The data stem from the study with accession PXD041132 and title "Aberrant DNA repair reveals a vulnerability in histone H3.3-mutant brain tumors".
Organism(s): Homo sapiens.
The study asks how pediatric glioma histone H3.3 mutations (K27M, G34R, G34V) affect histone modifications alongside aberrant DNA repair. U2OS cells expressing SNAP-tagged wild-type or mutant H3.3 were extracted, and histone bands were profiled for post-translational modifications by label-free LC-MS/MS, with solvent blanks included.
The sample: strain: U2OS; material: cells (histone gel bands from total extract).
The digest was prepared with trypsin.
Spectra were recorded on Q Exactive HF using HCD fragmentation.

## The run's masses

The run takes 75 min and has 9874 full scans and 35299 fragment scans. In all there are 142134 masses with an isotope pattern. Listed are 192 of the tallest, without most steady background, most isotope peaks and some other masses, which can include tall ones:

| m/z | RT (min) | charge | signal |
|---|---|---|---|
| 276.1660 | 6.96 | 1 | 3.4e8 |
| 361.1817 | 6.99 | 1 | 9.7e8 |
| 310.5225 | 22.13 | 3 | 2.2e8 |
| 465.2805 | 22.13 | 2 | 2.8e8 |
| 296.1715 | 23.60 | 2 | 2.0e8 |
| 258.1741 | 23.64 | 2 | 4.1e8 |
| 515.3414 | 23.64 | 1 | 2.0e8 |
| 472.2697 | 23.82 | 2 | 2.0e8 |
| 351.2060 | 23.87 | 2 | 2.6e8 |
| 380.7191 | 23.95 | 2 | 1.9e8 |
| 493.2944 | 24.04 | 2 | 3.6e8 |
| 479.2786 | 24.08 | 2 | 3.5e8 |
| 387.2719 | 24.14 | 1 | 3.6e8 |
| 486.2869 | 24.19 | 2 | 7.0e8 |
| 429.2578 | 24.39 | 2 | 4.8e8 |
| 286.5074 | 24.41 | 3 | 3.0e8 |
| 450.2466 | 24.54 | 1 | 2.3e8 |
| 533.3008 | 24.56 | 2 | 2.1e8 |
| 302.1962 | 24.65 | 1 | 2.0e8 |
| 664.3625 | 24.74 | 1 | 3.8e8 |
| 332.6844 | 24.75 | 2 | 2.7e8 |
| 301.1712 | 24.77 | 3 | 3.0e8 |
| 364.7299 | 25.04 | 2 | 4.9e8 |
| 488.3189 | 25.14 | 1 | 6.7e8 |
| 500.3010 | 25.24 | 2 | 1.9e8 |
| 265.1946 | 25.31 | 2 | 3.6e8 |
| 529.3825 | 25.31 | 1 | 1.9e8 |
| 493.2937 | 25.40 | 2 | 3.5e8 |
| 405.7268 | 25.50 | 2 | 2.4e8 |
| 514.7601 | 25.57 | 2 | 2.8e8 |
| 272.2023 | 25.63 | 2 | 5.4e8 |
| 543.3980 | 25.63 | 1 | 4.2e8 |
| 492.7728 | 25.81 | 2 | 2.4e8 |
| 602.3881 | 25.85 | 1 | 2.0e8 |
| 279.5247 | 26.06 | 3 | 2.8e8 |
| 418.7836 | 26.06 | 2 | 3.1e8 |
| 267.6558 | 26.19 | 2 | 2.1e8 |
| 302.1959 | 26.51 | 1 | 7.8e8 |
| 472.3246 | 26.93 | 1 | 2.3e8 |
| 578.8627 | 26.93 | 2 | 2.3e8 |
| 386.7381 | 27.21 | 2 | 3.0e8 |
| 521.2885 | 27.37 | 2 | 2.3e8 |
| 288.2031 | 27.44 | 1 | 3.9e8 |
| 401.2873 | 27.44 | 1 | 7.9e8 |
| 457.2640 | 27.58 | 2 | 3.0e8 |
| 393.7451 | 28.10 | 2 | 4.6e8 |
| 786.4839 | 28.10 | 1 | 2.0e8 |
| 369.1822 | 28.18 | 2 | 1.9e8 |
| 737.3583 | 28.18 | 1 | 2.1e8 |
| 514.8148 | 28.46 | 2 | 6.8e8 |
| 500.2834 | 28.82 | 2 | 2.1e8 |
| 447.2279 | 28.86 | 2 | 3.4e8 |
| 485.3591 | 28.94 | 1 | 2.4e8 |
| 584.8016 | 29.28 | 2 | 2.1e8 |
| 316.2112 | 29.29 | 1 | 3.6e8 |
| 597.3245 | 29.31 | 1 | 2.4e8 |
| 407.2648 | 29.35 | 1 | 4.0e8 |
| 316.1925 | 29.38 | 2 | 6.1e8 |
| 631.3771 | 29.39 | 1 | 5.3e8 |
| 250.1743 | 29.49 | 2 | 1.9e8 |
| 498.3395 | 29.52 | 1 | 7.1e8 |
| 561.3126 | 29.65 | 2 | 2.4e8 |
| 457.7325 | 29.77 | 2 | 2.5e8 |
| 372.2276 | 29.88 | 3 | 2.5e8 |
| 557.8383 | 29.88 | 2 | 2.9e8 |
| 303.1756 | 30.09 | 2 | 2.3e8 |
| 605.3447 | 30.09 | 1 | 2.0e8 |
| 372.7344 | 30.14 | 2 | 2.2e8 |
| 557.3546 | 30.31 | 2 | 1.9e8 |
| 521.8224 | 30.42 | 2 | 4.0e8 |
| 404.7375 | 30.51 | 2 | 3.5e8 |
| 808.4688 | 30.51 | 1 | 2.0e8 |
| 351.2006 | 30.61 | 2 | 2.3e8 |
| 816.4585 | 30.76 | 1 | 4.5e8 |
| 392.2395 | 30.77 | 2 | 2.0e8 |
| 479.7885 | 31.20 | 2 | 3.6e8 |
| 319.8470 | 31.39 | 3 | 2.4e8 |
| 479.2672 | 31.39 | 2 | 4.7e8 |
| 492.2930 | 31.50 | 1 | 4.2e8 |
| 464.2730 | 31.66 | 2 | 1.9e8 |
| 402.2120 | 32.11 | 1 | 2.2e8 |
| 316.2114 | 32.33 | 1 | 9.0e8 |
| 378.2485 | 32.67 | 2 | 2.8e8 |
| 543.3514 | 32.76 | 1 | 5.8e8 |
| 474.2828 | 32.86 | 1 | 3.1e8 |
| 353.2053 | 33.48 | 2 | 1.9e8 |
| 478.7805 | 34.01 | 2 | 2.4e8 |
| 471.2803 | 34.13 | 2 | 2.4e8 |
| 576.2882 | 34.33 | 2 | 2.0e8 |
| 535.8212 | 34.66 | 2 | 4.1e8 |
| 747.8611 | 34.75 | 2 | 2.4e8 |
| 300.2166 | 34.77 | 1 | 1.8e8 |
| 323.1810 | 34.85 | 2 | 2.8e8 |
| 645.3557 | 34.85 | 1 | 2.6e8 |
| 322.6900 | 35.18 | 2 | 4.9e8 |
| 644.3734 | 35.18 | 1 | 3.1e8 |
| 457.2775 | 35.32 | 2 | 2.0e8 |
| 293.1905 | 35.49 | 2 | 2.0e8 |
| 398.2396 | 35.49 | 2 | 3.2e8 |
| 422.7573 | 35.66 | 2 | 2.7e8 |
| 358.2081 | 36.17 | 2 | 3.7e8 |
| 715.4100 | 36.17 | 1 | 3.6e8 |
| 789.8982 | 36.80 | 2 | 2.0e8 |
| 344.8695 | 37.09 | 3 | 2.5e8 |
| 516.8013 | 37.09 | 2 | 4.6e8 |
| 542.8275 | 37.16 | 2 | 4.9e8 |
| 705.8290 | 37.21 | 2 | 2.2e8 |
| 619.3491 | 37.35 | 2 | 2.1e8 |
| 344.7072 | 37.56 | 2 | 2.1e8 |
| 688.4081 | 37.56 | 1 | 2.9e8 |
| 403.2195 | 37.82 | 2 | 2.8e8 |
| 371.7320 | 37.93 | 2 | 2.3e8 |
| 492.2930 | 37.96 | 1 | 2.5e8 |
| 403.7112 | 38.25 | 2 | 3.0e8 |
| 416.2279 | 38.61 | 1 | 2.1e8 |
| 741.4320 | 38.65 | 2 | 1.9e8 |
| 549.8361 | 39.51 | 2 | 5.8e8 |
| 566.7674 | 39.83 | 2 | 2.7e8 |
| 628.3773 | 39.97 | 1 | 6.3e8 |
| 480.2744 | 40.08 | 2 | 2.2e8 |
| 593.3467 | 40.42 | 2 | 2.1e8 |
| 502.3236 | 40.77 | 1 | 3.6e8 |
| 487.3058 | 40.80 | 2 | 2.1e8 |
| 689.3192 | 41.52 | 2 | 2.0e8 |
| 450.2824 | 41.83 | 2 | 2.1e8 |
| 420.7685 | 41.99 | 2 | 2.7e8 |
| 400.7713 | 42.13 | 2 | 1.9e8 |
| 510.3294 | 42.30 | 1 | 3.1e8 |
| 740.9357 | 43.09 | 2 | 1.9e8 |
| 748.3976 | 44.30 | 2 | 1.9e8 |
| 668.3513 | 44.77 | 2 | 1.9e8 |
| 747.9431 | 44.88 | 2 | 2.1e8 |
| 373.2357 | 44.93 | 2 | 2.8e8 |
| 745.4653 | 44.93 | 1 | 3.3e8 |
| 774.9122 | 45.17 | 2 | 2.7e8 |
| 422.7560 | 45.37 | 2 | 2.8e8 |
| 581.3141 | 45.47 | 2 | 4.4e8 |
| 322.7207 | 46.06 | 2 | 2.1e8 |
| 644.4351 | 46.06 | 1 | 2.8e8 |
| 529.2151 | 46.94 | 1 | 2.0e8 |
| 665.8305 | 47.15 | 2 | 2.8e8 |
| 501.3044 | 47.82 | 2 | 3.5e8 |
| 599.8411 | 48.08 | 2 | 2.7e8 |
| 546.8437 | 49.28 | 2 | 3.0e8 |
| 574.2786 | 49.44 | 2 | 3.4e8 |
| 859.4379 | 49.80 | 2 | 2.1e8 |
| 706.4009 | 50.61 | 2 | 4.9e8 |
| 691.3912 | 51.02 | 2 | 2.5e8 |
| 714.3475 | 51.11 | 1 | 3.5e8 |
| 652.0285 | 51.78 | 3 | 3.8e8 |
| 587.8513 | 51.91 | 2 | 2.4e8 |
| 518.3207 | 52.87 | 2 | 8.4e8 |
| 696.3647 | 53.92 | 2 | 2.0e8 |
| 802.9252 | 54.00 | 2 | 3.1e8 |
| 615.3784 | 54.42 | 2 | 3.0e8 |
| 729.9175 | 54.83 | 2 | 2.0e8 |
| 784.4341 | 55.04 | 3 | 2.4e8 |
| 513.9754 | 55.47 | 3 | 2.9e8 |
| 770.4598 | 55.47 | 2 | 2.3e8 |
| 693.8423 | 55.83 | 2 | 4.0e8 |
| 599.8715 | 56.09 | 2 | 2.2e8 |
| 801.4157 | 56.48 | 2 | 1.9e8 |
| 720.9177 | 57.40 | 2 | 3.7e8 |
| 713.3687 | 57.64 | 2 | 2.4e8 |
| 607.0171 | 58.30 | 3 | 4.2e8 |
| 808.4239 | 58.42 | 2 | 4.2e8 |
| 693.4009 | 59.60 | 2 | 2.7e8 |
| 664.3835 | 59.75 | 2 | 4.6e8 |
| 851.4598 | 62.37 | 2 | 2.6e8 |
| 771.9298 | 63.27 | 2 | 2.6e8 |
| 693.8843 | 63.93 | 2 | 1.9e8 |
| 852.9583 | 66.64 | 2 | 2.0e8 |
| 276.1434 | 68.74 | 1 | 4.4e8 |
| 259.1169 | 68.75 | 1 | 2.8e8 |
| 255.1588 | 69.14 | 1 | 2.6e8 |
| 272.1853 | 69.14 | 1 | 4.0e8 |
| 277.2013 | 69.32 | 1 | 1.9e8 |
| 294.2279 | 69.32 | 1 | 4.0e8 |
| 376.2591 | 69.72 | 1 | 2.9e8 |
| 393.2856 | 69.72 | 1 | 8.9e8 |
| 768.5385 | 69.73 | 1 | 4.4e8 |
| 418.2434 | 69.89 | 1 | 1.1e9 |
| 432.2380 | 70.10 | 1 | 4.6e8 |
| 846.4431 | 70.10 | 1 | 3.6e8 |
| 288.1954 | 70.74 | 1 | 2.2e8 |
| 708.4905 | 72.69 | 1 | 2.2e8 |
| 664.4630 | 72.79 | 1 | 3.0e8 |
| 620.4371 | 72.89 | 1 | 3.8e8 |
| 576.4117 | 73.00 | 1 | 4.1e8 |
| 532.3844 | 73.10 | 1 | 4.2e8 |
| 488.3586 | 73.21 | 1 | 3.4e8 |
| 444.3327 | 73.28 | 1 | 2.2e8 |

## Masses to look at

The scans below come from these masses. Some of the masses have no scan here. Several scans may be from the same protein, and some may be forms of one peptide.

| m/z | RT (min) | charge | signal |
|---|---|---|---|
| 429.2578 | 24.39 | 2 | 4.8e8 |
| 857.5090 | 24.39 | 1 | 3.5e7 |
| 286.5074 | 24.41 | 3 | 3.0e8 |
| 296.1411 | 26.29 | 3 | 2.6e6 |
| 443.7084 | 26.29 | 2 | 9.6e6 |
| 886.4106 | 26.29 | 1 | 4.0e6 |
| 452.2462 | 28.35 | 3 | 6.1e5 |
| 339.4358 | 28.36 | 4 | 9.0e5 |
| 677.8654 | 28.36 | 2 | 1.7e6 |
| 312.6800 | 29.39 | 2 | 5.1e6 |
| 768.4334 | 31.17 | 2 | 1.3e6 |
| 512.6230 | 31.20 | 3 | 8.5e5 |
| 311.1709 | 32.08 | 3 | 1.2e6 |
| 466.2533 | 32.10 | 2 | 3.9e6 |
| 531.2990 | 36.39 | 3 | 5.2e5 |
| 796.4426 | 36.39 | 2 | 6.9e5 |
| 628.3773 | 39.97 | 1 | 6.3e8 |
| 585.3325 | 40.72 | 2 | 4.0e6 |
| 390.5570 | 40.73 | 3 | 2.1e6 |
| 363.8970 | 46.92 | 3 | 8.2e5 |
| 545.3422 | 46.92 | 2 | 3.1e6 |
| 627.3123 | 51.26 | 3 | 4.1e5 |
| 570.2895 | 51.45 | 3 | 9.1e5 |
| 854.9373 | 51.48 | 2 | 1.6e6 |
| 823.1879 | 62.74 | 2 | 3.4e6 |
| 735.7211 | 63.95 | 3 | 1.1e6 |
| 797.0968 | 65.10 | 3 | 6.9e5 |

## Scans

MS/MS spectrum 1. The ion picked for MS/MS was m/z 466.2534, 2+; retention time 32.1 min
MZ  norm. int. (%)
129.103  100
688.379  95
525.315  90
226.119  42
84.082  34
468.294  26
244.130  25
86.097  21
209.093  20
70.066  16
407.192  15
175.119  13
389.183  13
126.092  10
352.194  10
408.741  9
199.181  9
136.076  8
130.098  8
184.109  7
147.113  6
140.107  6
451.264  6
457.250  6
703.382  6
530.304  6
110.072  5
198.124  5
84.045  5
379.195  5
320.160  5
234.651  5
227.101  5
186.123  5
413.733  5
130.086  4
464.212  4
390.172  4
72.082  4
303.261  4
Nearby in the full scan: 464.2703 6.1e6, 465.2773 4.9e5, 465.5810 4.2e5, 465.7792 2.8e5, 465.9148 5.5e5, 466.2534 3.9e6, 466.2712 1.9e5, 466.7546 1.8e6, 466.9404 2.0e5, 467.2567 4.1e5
Match: DKYGPPVR
Assignment confidence: 99%
Marked peaks:
* 688.38 = y6
* 525.32 = y5
* 226.12 = b2-18
* 84.08 = imm(K-17)
* 468.29 = y4
* 244.13 = b2
* 70.07 = imm(P)
* 407.19 = b3
* 175.12 = y1
* 389.18 = b3-18
* 408.74 = y7^2
* 136.08 = imm(Y)
* 451.26 = y4-17
* 457.25 = parent-18^2
* 379.20 = b7^2
* 234.65 = y4^2
* 227.10 = b2-17
* 464.21 = b4
* 72.08 = imm(V)

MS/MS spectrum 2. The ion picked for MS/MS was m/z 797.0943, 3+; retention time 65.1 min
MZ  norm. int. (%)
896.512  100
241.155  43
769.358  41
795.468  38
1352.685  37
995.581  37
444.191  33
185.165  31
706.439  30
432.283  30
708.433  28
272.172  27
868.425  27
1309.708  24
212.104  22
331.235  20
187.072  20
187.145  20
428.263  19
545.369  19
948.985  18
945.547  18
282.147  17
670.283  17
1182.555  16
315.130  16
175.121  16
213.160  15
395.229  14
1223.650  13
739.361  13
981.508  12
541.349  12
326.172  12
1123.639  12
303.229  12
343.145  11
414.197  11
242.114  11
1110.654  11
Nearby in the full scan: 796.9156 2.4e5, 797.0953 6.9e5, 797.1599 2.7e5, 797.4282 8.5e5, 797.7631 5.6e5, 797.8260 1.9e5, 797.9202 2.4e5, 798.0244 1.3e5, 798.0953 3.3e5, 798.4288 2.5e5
Match: LVPNMTPEVVGEQVTSYLTK[Propionyl]K
Assignment confidence: 85%
Lower-ranked matches: LVPNMTPEVVGEQVTSYLTKK[Propionyl], probability 5%
The fragments leave the site open.
Marked peaks for the leading candidate:
* 896.51 = y7
* 795.47 = y6
* 995.58 = y8
* 444.19 = int. PNMT
* 185.17 = a2
* 432.28 = y3
* 708.43 = y5
* 1309.71 = y11
* 331.24 = y2
* 545.37 = y4
* 315.13 = int. GEQ
* 213.16 = b2
* 981.51 = b9
* 326.17 = int. PEV
* 1123.64 = y9
* 343.15 = int. PNM
* 414.20 = int. VGEQ

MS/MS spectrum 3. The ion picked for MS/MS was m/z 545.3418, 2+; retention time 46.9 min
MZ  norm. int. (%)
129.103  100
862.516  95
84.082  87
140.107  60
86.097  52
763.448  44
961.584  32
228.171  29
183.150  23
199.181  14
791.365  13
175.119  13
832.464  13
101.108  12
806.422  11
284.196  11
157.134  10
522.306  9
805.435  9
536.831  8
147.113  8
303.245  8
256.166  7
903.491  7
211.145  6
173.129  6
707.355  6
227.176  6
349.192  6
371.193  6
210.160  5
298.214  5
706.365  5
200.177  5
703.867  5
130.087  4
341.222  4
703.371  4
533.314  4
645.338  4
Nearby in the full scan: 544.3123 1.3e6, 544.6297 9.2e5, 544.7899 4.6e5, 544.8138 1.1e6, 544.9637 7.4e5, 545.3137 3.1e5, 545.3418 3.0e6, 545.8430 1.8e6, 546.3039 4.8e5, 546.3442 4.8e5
Match: KVVGK[Propionyl]FSIR
Assignment confidence: 90%
Marked peaks:
* 862.52 = y7
* 84.08 = imm(K-17)
* 86.10 = imm(L/I)
* 763.45 = y6
* 961.58 = y8
* 228.17 = b2
* 175.12 = y1
* 101.11 = a1
* 522.31 = y4
* 536.83 = parent-17^2
* 256.17 = int. VVG
* 211.15 = b2-17
* 210.16 = b2-18
* 200.18 = a2
* 341.22 = int. VGK[Propionyl]

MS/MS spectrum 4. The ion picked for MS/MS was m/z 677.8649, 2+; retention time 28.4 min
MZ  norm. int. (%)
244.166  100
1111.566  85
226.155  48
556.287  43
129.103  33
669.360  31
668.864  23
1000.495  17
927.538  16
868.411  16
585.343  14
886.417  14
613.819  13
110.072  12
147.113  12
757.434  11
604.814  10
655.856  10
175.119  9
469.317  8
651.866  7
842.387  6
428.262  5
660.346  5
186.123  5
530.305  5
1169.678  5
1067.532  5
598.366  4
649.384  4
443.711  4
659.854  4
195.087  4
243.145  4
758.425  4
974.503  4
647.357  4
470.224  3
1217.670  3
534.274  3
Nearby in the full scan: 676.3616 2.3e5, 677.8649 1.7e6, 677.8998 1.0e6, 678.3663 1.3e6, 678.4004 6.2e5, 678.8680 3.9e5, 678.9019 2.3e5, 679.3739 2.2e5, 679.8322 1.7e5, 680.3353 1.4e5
Match: HGFREGTTPKPK
Assignment confidence: 90%
Marked peaks:
* 244.17 = y2
* 1111.57 = b10
* 226.16 = y2-18
* 556.29 = b10^2
* 129.10 = y1-18
* 669.36 = parent-17^2
* 668.86 = parent-18^2
* 868.41 = b8-18
* 886.42 = b8
* 110.07 = imm(H)
* 147.11 = y1
* 604.81 = b11^2
* 469.32 = y4
* 443.71 = b8^2
* 195.09 = b2
* 1217.67 = y11

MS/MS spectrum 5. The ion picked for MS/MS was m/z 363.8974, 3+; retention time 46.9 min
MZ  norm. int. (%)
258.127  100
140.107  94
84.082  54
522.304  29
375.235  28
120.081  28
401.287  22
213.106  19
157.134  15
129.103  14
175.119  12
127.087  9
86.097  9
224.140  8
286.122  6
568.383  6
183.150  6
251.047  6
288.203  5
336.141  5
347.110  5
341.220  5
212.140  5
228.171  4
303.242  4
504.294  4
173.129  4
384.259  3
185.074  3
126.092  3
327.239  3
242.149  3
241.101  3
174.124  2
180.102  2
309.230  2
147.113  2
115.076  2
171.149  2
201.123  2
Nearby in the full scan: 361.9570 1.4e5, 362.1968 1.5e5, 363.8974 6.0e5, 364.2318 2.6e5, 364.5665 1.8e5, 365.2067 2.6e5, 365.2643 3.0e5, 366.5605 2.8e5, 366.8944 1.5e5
Same neutral mass as scan 3, at another charge and at about the same time. Recurring here: that scan's b2, y1 and y4.
Match: KVVGK[Propionyl]FSIR
Assignment confidence: 90%
Marked peaks:
* 84.08 = imm(K-17)
* 522.30 = y4
* 375.24 = y3
* 120.08 = imm(F)
* 175.12 = y1
* 86.10 = imm(L/I)
* 568.38 = b5
* 288.20 = y2
* 341.22 = int. VGK[Propionyl]
* 228.17 = b2
* 504.29 = y4-18
* 384.26 = b4
* 327.24 = b3
* 309.23 = b3-18

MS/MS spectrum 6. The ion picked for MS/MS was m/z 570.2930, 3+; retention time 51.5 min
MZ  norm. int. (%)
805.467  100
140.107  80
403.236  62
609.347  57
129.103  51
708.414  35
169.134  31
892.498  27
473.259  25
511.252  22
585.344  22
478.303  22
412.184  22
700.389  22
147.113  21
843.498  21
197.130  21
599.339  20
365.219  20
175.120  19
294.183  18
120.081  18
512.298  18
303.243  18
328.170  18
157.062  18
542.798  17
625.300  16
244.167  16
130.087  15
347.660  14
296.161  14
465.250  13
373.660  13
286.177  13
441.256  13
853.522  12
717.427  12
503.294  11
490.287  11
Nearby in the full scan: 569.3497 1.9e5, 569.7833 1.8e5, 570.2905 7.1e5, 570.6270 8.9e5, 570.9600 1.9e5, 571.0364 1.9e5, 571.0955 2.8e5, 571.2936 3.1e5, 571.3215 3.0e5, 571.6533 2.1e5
Match: EGKDVNSSSPVMLAFK
Assignment confidence: 99%
Marked peaks:
* 805.47 = y7
* 403.24 = y7^2
* 609.35 = y5
* 129.10 = y1-18
* 708.41 = y6
* 169.13 = int. PV-28
* 892.50 = y8
* 511.25 = b5-18
* 478.30 = y4
* 412.18 = b4-18
* 147.11 = y1
* 197.13 = int. PV
* 365.22 = y3
* 294.18 = y2
* 120.08 = imm(F)
* 328.17 = int. PVM
* 625.30 = b6-18
* 130.09 = y1-17
* 441.26 = int. PVML

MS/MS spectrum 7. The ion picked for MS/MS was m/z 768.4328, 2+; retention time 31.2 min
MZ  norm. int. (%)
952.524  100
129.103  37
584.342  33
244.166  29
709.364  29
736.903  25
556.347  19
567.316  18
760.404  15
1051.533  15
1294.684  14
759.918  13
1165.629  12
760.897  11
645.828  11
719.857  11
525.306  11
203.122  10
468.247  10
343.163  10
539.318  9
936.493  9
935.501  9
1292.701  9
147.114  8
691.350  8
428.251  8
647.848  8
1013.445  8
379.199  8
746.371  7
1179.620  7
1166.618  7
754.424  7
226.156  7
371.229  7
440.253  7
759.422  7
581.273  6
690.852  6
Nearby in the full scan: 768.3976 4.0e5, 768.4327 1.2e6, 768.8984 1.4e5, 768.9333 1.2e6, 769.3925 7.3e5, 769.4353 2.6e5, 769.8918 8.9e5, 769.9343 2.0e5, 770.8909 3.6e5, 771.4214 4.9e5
Match: KIENVPTGPNNKPK
Assignment confidence: 90%
Marked peaks:
* 952.52 = y9
* 129.10 = y1-18
* 584.34 = b5
* 244.17 = y2
* 556.35 = a5
* 567.32 = b5-17
* 1294.68 = y12
* 759.92 = parent-17^2
* 1165.63 = y11
* 468.25 = b4-17
* 343.16 = int. ENV
* 935.50 = y9-17
* 1292.70 = b12
* 147.11 = y1
* 647.85 = y12^2
* 754.42 = y7
* 226.16 = y2-18
* 371.23 = b3
* 759.42 = parent-18^2
* 581.27 = int. PTGPNN

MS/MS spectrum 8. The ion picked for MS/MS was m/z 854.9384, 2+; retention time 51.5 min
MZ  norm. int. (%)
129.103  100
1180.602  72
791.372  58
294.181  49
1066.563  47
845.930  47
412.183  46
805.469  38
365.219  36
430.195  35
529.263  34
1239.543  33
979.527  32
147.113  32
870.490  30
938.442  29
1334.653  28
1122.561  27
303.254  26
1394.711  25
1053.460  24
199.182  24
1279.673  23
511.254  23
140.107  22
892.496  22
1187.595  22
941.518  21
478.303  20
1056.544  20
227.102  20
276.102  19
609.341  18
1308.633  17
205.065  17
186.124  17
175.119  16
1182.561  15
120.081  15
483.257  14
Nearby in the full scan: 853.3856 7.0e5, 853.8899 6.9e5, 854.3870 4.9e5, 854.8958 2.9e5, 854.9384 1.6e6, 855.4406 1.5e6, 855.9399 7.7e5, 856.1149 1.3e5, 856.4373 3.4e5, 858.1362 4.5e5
Same neutral mass as scan 6, at another charge and at about the same time. Shared peaks include scan 6's y1, y2, y3, y4, y5, y7 and y8.
Match: EGKDVNSSSPVMLAFK
Assignment confidence: 90%
Marked peaks:
* 129.10 = y1-18
* 1180.60 = y11
* 294.18 = y2
* 1066.56 = y10
* 845.93 = parent-18^2
* 412.18 = b4-18
* 805.47 = y7
* 365.22 = y3
* 430.20 = b4
* 529.26 = b5
* 979.53 = y9
* 147.11 = y1
* 1394.71 = y13
* 1279.67 = y12
* 511.25 = b5-18
* 892.50 = y8
* 478.30 = y4
* 609.34 = y5
* 186.12 = int. GK
* 120.08 = imm(F)

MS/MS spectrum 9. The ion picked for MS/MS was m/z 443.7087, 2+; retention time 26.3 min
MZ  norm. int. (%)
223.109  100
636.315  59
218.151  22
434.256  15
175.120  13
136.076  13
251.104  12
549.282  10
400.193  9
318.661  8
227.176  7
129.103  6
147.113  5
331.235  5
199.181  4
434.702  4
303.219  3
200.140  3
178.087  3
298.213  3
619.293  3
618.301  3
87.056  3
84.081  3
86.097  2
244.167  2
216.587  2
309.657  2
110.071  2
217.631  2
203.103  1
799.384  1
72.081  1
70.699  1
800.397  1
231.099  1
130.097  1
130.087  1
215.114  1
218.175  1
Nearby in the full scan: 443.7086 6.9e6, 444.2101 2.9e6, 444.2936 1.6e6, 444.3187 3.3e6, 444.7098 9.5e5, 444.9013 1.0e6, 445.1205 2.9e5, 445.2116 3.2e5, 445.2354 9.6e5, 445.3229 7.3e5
Match: SYSDMKR
Assignment confidence: 99%
Marked peaks:
* 223.11 = a2
* 636.32 = y5
* 434.26 = y3
* 175.12 = y1
* 136.08 = imm(Y)
* 251.10 = b2
* 549.28 = y4
* 400.19 = y6^2
* 318.66 = y5^2
* 434.70 = parent-18^2
* 619.29 = y5-17
* 618.30 = y5-18
* 84.08 = imm(K-17)
* 309.66 = y5-18^2
* 799.38 = y6

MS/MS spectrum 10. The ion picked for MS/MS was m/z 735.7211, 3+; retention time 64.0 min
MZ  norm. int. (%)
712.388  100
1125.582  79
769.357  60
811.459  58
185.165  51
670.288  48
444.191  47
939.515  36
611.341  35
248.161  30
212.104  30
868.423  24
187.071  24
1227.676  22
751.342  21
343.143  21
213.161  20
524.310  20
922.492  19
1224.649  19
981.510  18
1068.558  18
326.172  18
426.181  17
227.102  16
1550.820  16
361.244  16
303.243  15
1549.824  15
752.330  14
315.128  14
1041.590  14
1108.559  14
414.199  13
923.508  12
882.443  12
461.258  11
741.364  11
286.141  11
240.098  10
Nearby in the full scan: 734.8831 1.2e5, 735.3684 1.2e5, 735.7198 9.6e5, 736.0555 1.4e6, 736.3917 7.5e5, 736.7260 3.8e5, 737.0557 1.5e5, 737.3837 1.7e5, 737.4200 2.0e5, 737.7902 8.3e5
Relative to scan 2, this peptide measures about 184.12 Da lighter. The peaks in common include scan 2's b2 and b9. Shifted by that mass: that scan's y3 to 248.16 (y2 here), y4 to 361.24 (y3 here), y5 to 524.31 (y4 here), y6 to 611.34 (y5 here), y7 to 712.39 (y6 here).
Match: LVPNMTPEVVGEQVTSYLTK
Assignment confidence: 99%
Marked peaks:
* 712.39 = y6
* 1125.58 = y10
* 811.46 = y7
* 185.17 = a2
* 670.29 = int. PNMTPE
* 444.19 = int. PNMT
* 939.52 = y8
* 611.34 = y5
* 248.16 = y2
* 212.10 = int. PN
* 187.07 = int. GE
* 343.14 = int. PNM
* 213.16 = b2
* 524.31 = y4
* 922.49 = y8-17
* 1224.65 = y11
* 981.51 = b9
* 1068.56 = y9
* 326.17 = int. PEV
* 227.10 = int. PE
* 1550.82 = y14 iso1
* 361.24 = y3
* 1549.82 = y14
* 315.13 = int. GEQ
* 1108.56 = y10-17
* 414.20 = int. VGEQ
* 882.44 = b8
* 461.26 = y8-18^2
* 286.14 = int. VGE

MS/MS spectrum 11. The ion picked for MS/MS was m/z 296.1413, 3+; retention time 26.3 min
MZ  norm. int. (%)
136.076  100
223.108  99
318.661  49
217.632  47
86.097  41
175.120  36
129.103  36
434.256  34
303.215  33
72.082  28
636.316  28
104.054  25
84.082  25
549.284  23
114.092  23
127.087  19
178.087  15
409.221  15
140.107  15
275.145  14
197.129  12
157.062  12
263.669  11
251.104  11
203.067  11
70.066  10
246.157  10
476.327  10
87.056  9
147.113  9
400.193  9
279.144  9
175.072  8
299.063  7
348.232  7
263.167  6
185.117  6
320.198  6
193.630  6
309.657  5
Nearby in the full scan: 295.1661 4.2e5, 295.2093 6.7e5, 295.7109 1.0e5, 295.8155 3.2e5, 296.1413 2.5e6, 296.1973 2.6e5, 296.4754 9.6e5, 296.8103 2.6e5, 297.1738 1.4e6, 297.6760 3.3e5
The same neutral mass as scan 9, in a different charge state and at about the same time. Shared peaks include that scan's b2, y1, y3, y4, y5, y5^2 and y6^2.
Match: SYSDMKR
Assignment confidence: 99%
Marked peaks:
* 136.08 = imm(Y)
* 223.11 = a2
* 318.66 = y5^2
* 217.63 = y3^2
* 175.12 = y1
* 434.26 = y3
* 303.22 = y2
* 636.32 = y5
* 104.05 = imm(M)
* 84.08 = imm(K-17)
* 549.28 = y4
* 275.15 = y4^2
* 251.10 = b2
* 203.07 = int. SD
* 400.19 = y6^2
* 175.07 = int. SD-28
* 309.66 = y5-18^2

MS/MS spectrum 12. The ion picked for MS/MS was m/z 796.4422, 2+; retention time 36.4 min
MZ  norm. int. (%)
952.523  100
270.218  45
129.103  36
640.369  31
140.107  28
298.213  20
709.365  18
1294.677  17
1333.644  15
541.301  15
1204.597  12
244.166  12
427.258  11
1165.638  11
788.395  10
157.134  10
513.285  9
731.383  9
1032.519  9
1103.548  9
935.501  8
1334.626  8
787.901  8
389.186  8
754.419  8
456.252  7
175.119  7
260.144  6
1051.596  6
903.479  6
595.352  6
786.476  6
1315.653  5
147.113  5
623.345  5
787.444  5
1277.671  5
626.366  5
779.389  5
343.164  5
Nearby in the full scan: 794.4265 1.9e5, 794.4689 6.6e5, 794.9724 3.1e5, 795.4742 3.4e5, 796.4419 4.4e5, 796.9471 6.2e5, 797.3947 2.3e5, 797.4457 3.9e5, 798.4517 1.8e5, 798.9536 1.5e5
Compared with scan 7, the neutral mass is about 56.02 Da heavier. Shared peaks include scan 7's y1, y2, y7, y9, y11 and y12. Moved by the same mass: scan 7's b3 to 427.26, b5 to 640.37.
Match: K[Propionyl]IENVPTGPNNKPK
Assignment confidence: 90%
Marked peaks:
* 952.52 = y9
* 270.22 = a2
* 129.10 = y1-18
* 640.37 = b5
* 298.21 = b2
* 1294.68 = y12
* 541.30 = b4
* 244.17 = y2
* 427.26 = b3
* 1165.64 = y11
* 157.13 = a1
* 935.50 = y9-17
* 754.42 = y7
* 1051.60 = y10
* 147.11 = y1
* 623.35 = b5-17
* 787.44 = parent-18^2
* 343.16 = int. ENV

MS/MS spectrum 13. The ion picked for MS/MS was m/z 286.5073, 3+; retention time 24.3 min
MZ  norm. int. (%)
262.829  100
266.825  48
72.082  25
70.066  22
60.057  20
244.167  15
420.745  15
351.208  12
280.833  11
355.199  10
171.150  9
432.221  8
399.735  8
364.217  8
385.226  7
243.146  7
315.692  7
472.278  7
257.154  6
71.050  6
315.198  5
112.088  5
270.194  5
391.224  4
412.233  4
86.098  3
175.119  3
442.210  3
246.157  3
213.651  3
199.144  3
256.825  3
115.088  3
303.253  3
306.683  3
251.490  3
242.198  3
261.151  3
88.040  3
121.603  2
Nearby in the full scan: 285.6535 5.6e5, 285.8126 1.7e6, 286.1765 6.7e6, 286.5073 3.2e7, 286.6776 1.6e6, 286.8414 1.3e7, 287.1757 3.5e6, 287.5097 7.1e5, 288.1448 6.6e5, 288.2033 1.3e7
Match: RLRGEAR
Assignment confidence: 90%
Marked peaks:
* 351.21 = y6^2
* 280.83 = parent-17^3
* 432.22 = y4
* 112.09 = imm(R-17)
* 270.19 = b2
* 86.10 = imm(L/I)
* 175.12 = y1
* 246.16 = y2
* 213.65 = b3^2
* 306.68 = b5^2
* 242.20 = a2

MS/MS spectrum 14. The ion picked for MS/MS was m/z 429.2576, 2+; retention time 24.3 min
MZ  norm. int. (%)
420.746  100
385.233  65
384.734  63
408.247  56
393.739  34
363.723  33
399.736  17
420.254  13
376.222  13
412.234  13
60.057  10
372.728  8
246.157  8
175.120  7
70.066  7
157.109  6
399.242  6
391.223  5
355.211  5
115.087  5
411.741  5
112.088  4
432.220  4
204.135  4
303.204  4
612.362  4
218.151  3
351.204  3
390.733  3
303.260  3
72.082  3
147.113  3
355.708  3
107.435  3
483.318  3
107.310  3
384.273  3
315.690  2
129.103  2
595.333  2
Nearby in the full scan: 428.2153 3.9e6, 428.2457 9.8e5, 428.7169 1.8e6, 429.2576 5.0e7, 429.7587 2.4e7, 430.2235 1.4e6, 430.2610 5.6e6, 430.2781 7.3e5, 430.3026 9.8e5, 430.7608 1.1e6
The same neutral mass as scan 13, in a different charge state and at about the same time. Recurring here: scan 13's y1, y2, y4 and y6^2.
Match: RLRGEAR
Assignment confidence: 99%
Marked peaks:
* 420.75 = parent-17^2
* 420.25 = parent-18^2
* 246.16 = y2
* 175.12 = y1
* 157.11 = y1-18
* 112.09 = imm(R-17)
* 432.22 = y4
* 612.36 = b5
* 351.20 = y6^2
* 483.32 = b4
* 595.33 = b5-17

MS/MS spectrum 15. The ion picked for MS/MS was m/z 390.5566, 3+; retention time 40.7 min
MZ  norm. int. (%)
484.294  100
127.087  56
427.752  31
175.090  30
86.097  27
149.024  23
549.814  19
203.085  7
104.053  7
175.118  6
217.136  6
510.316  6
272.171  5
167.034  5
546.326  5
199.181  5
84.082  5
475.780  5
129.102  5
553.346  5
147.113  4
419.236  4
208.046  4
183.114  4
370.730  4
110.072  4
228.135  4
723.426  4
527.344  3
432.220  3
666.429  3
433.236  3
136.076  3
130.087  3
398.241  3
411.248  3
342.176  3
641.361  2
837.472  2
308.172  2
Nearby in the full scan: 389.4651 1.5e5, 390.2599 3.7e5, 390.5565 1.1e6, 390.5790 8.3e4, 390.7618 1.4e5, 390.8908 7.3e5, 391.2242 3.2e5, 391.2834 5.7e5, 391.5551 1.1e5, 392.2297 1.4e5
Match: AMLNNVVRPR
Assignment confidence: 99%
Marked peaks:
* 484.29 = y8^2
* 427.75 = y7^2
* 175.09 = a2
* 86.10 = imm(L/I)
* 549.81 = y9^2
* 203.09 = b2
* 104.05 = imm(M)
* 175.12 = y1
* 510.32 = y4-17
* 272.17 = y2
* 475.78 = y8-17^2
* 419.24 = y7-17^2
* 370.73 = y6^2
* 228.14 = int. LN
* 723.43 = y6-17
* 527.34 = y4
* 411.25 = y3-17
* 342.18 = int. LNN
* 837.47 = y7-17

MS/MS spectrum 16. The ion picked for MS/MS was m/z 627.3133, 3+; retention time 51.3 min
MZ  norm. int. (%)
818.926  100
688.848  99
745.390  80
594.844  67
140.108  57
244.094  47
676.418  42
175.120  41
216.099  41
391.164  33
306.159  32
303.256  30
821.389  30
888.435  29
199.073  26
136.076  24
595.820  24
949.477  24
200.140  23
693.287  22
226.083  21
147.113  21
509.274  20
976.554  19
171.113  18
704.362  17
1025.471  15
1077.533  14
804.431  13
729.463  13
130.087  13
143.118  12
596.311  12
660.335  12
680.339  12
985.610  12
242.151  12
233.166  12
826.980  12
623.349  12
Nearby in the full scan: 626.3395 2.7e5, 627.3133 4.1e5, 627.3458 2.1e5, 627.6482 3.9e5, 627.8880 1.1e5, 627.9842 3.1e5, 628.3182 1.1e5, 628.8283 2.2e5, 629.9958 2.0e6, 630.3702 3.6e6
Match: NEFLGELQKKEEEMR
Assignment confidence: 99%
Marked peaks:
* 818.93 = y13^2
* 688.85 = y11^2
* 745.39 = y12^2
* 244.09 = b2
* 175.12 = y1
* 216.10 = a2
* 391.16 = b3
* 306.16 = y2
* 821.39 = y6
* 595.82 = y9^2
* 949.48 = y7
* 693.29 = y5
* 226.08 = b2-18
* 171.11 = int. LG
* 1077.53 = y8
* 143.12 = int. LG-28
* 660.34 = y10^2
* 680.34 = y11-17^2
* 242.15 = int. LQ

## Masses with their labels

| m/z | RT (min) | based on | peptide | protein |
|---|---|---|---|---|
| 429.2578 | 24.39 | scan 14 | RLRGEAR | LEMD2 |
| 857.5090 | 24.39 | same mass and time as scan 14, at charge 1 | RLRGEAR | LEMD2 |
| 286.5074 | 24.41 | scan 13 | RLRGEAR | LEMD2 |
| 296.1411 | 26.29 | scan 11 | SYSDMKR | SRSF6 (or a close relative) |
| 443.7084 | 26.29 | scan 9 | SYSDMKR | SRSF6 (or a close relative) |
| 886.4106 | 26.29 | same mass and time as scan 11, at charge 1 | SYSDMKR | SRSF6 (or a close relative) |
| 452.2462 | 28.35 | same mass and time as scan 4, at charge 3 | HGFREGTTPKPK | RPL37 |
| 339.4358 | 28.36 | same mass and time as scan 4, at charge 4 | HGFREGTTPKPK | RPL37 |
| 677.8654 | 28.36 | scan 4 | HGFREGTTPKPK | RPL37 |
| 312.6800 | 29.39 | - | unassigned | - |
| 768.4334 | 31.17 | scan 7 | KIENVPTGPNNKPK | PPIH |
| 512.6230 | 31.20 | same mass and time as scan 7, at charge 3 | KIENVPTGPNNKPK | PPIH |
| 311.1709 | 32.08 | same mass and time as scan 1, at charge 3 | DKYGPPVR | SRSF6 |
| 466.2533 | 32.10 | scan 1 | DKYGPPVR | SRSF6 |
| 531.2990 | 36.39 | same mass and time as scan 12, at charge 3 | K[Propionyl]IENVPTGPNNKPK | PPIH |
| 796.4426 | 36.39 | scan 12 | K[Propionyl]IENVPTGPNNKPK | PPIH |
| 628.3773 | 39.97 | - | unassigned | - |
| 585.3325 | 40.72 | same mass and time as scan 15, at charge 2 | AMLNNVVRPR | HTATIP2 (or a close relative) |
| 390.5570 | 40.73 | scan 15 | AMLNNVVRPR | HTATIP2 (or a close relative) |
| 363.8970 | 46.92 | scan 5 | KVVGK[Propionyl]FSIR | CNDP2 |
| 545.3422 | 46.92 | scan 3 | KVVGK[Propionyl]FSIR | CNDP2 |
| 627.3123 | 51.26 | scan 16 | NEFLGELQKKEEEMR | SEPTIN11 (or a close relative) |
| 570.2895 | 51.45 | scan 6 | EGKDVNSSSPVMLAFK | TSNAX |
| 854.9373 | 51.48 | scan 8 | EGKDVNSSSPVMLAFK | TSNAX |
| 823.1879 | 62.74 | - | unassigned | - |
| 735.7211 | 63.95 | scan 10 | LVPNMTPEVVGEQVTSYLTK | CNDP2 |
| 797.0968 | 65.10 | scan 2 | LVPNMTPEVVGEQVTSYLTK[Propionyl]K (site uncertain) | CNDP2 |

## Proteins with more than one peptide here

- Scans 1, 9 and 11: 2 peptides of Serine/arginine-rich splicing factor 6 (SRSF6, Q13247). These scans cover residues 100-107 and 155-161 of its 344 residues. 1 of the peptides could also come from a close relative.
- Scans 2, 3, 5 and 10: 3 peptides of Cytosolic non-specific dipeptidase (CNDP2, Q96KP4). These scans cover residues 335-364 of its 475 residues.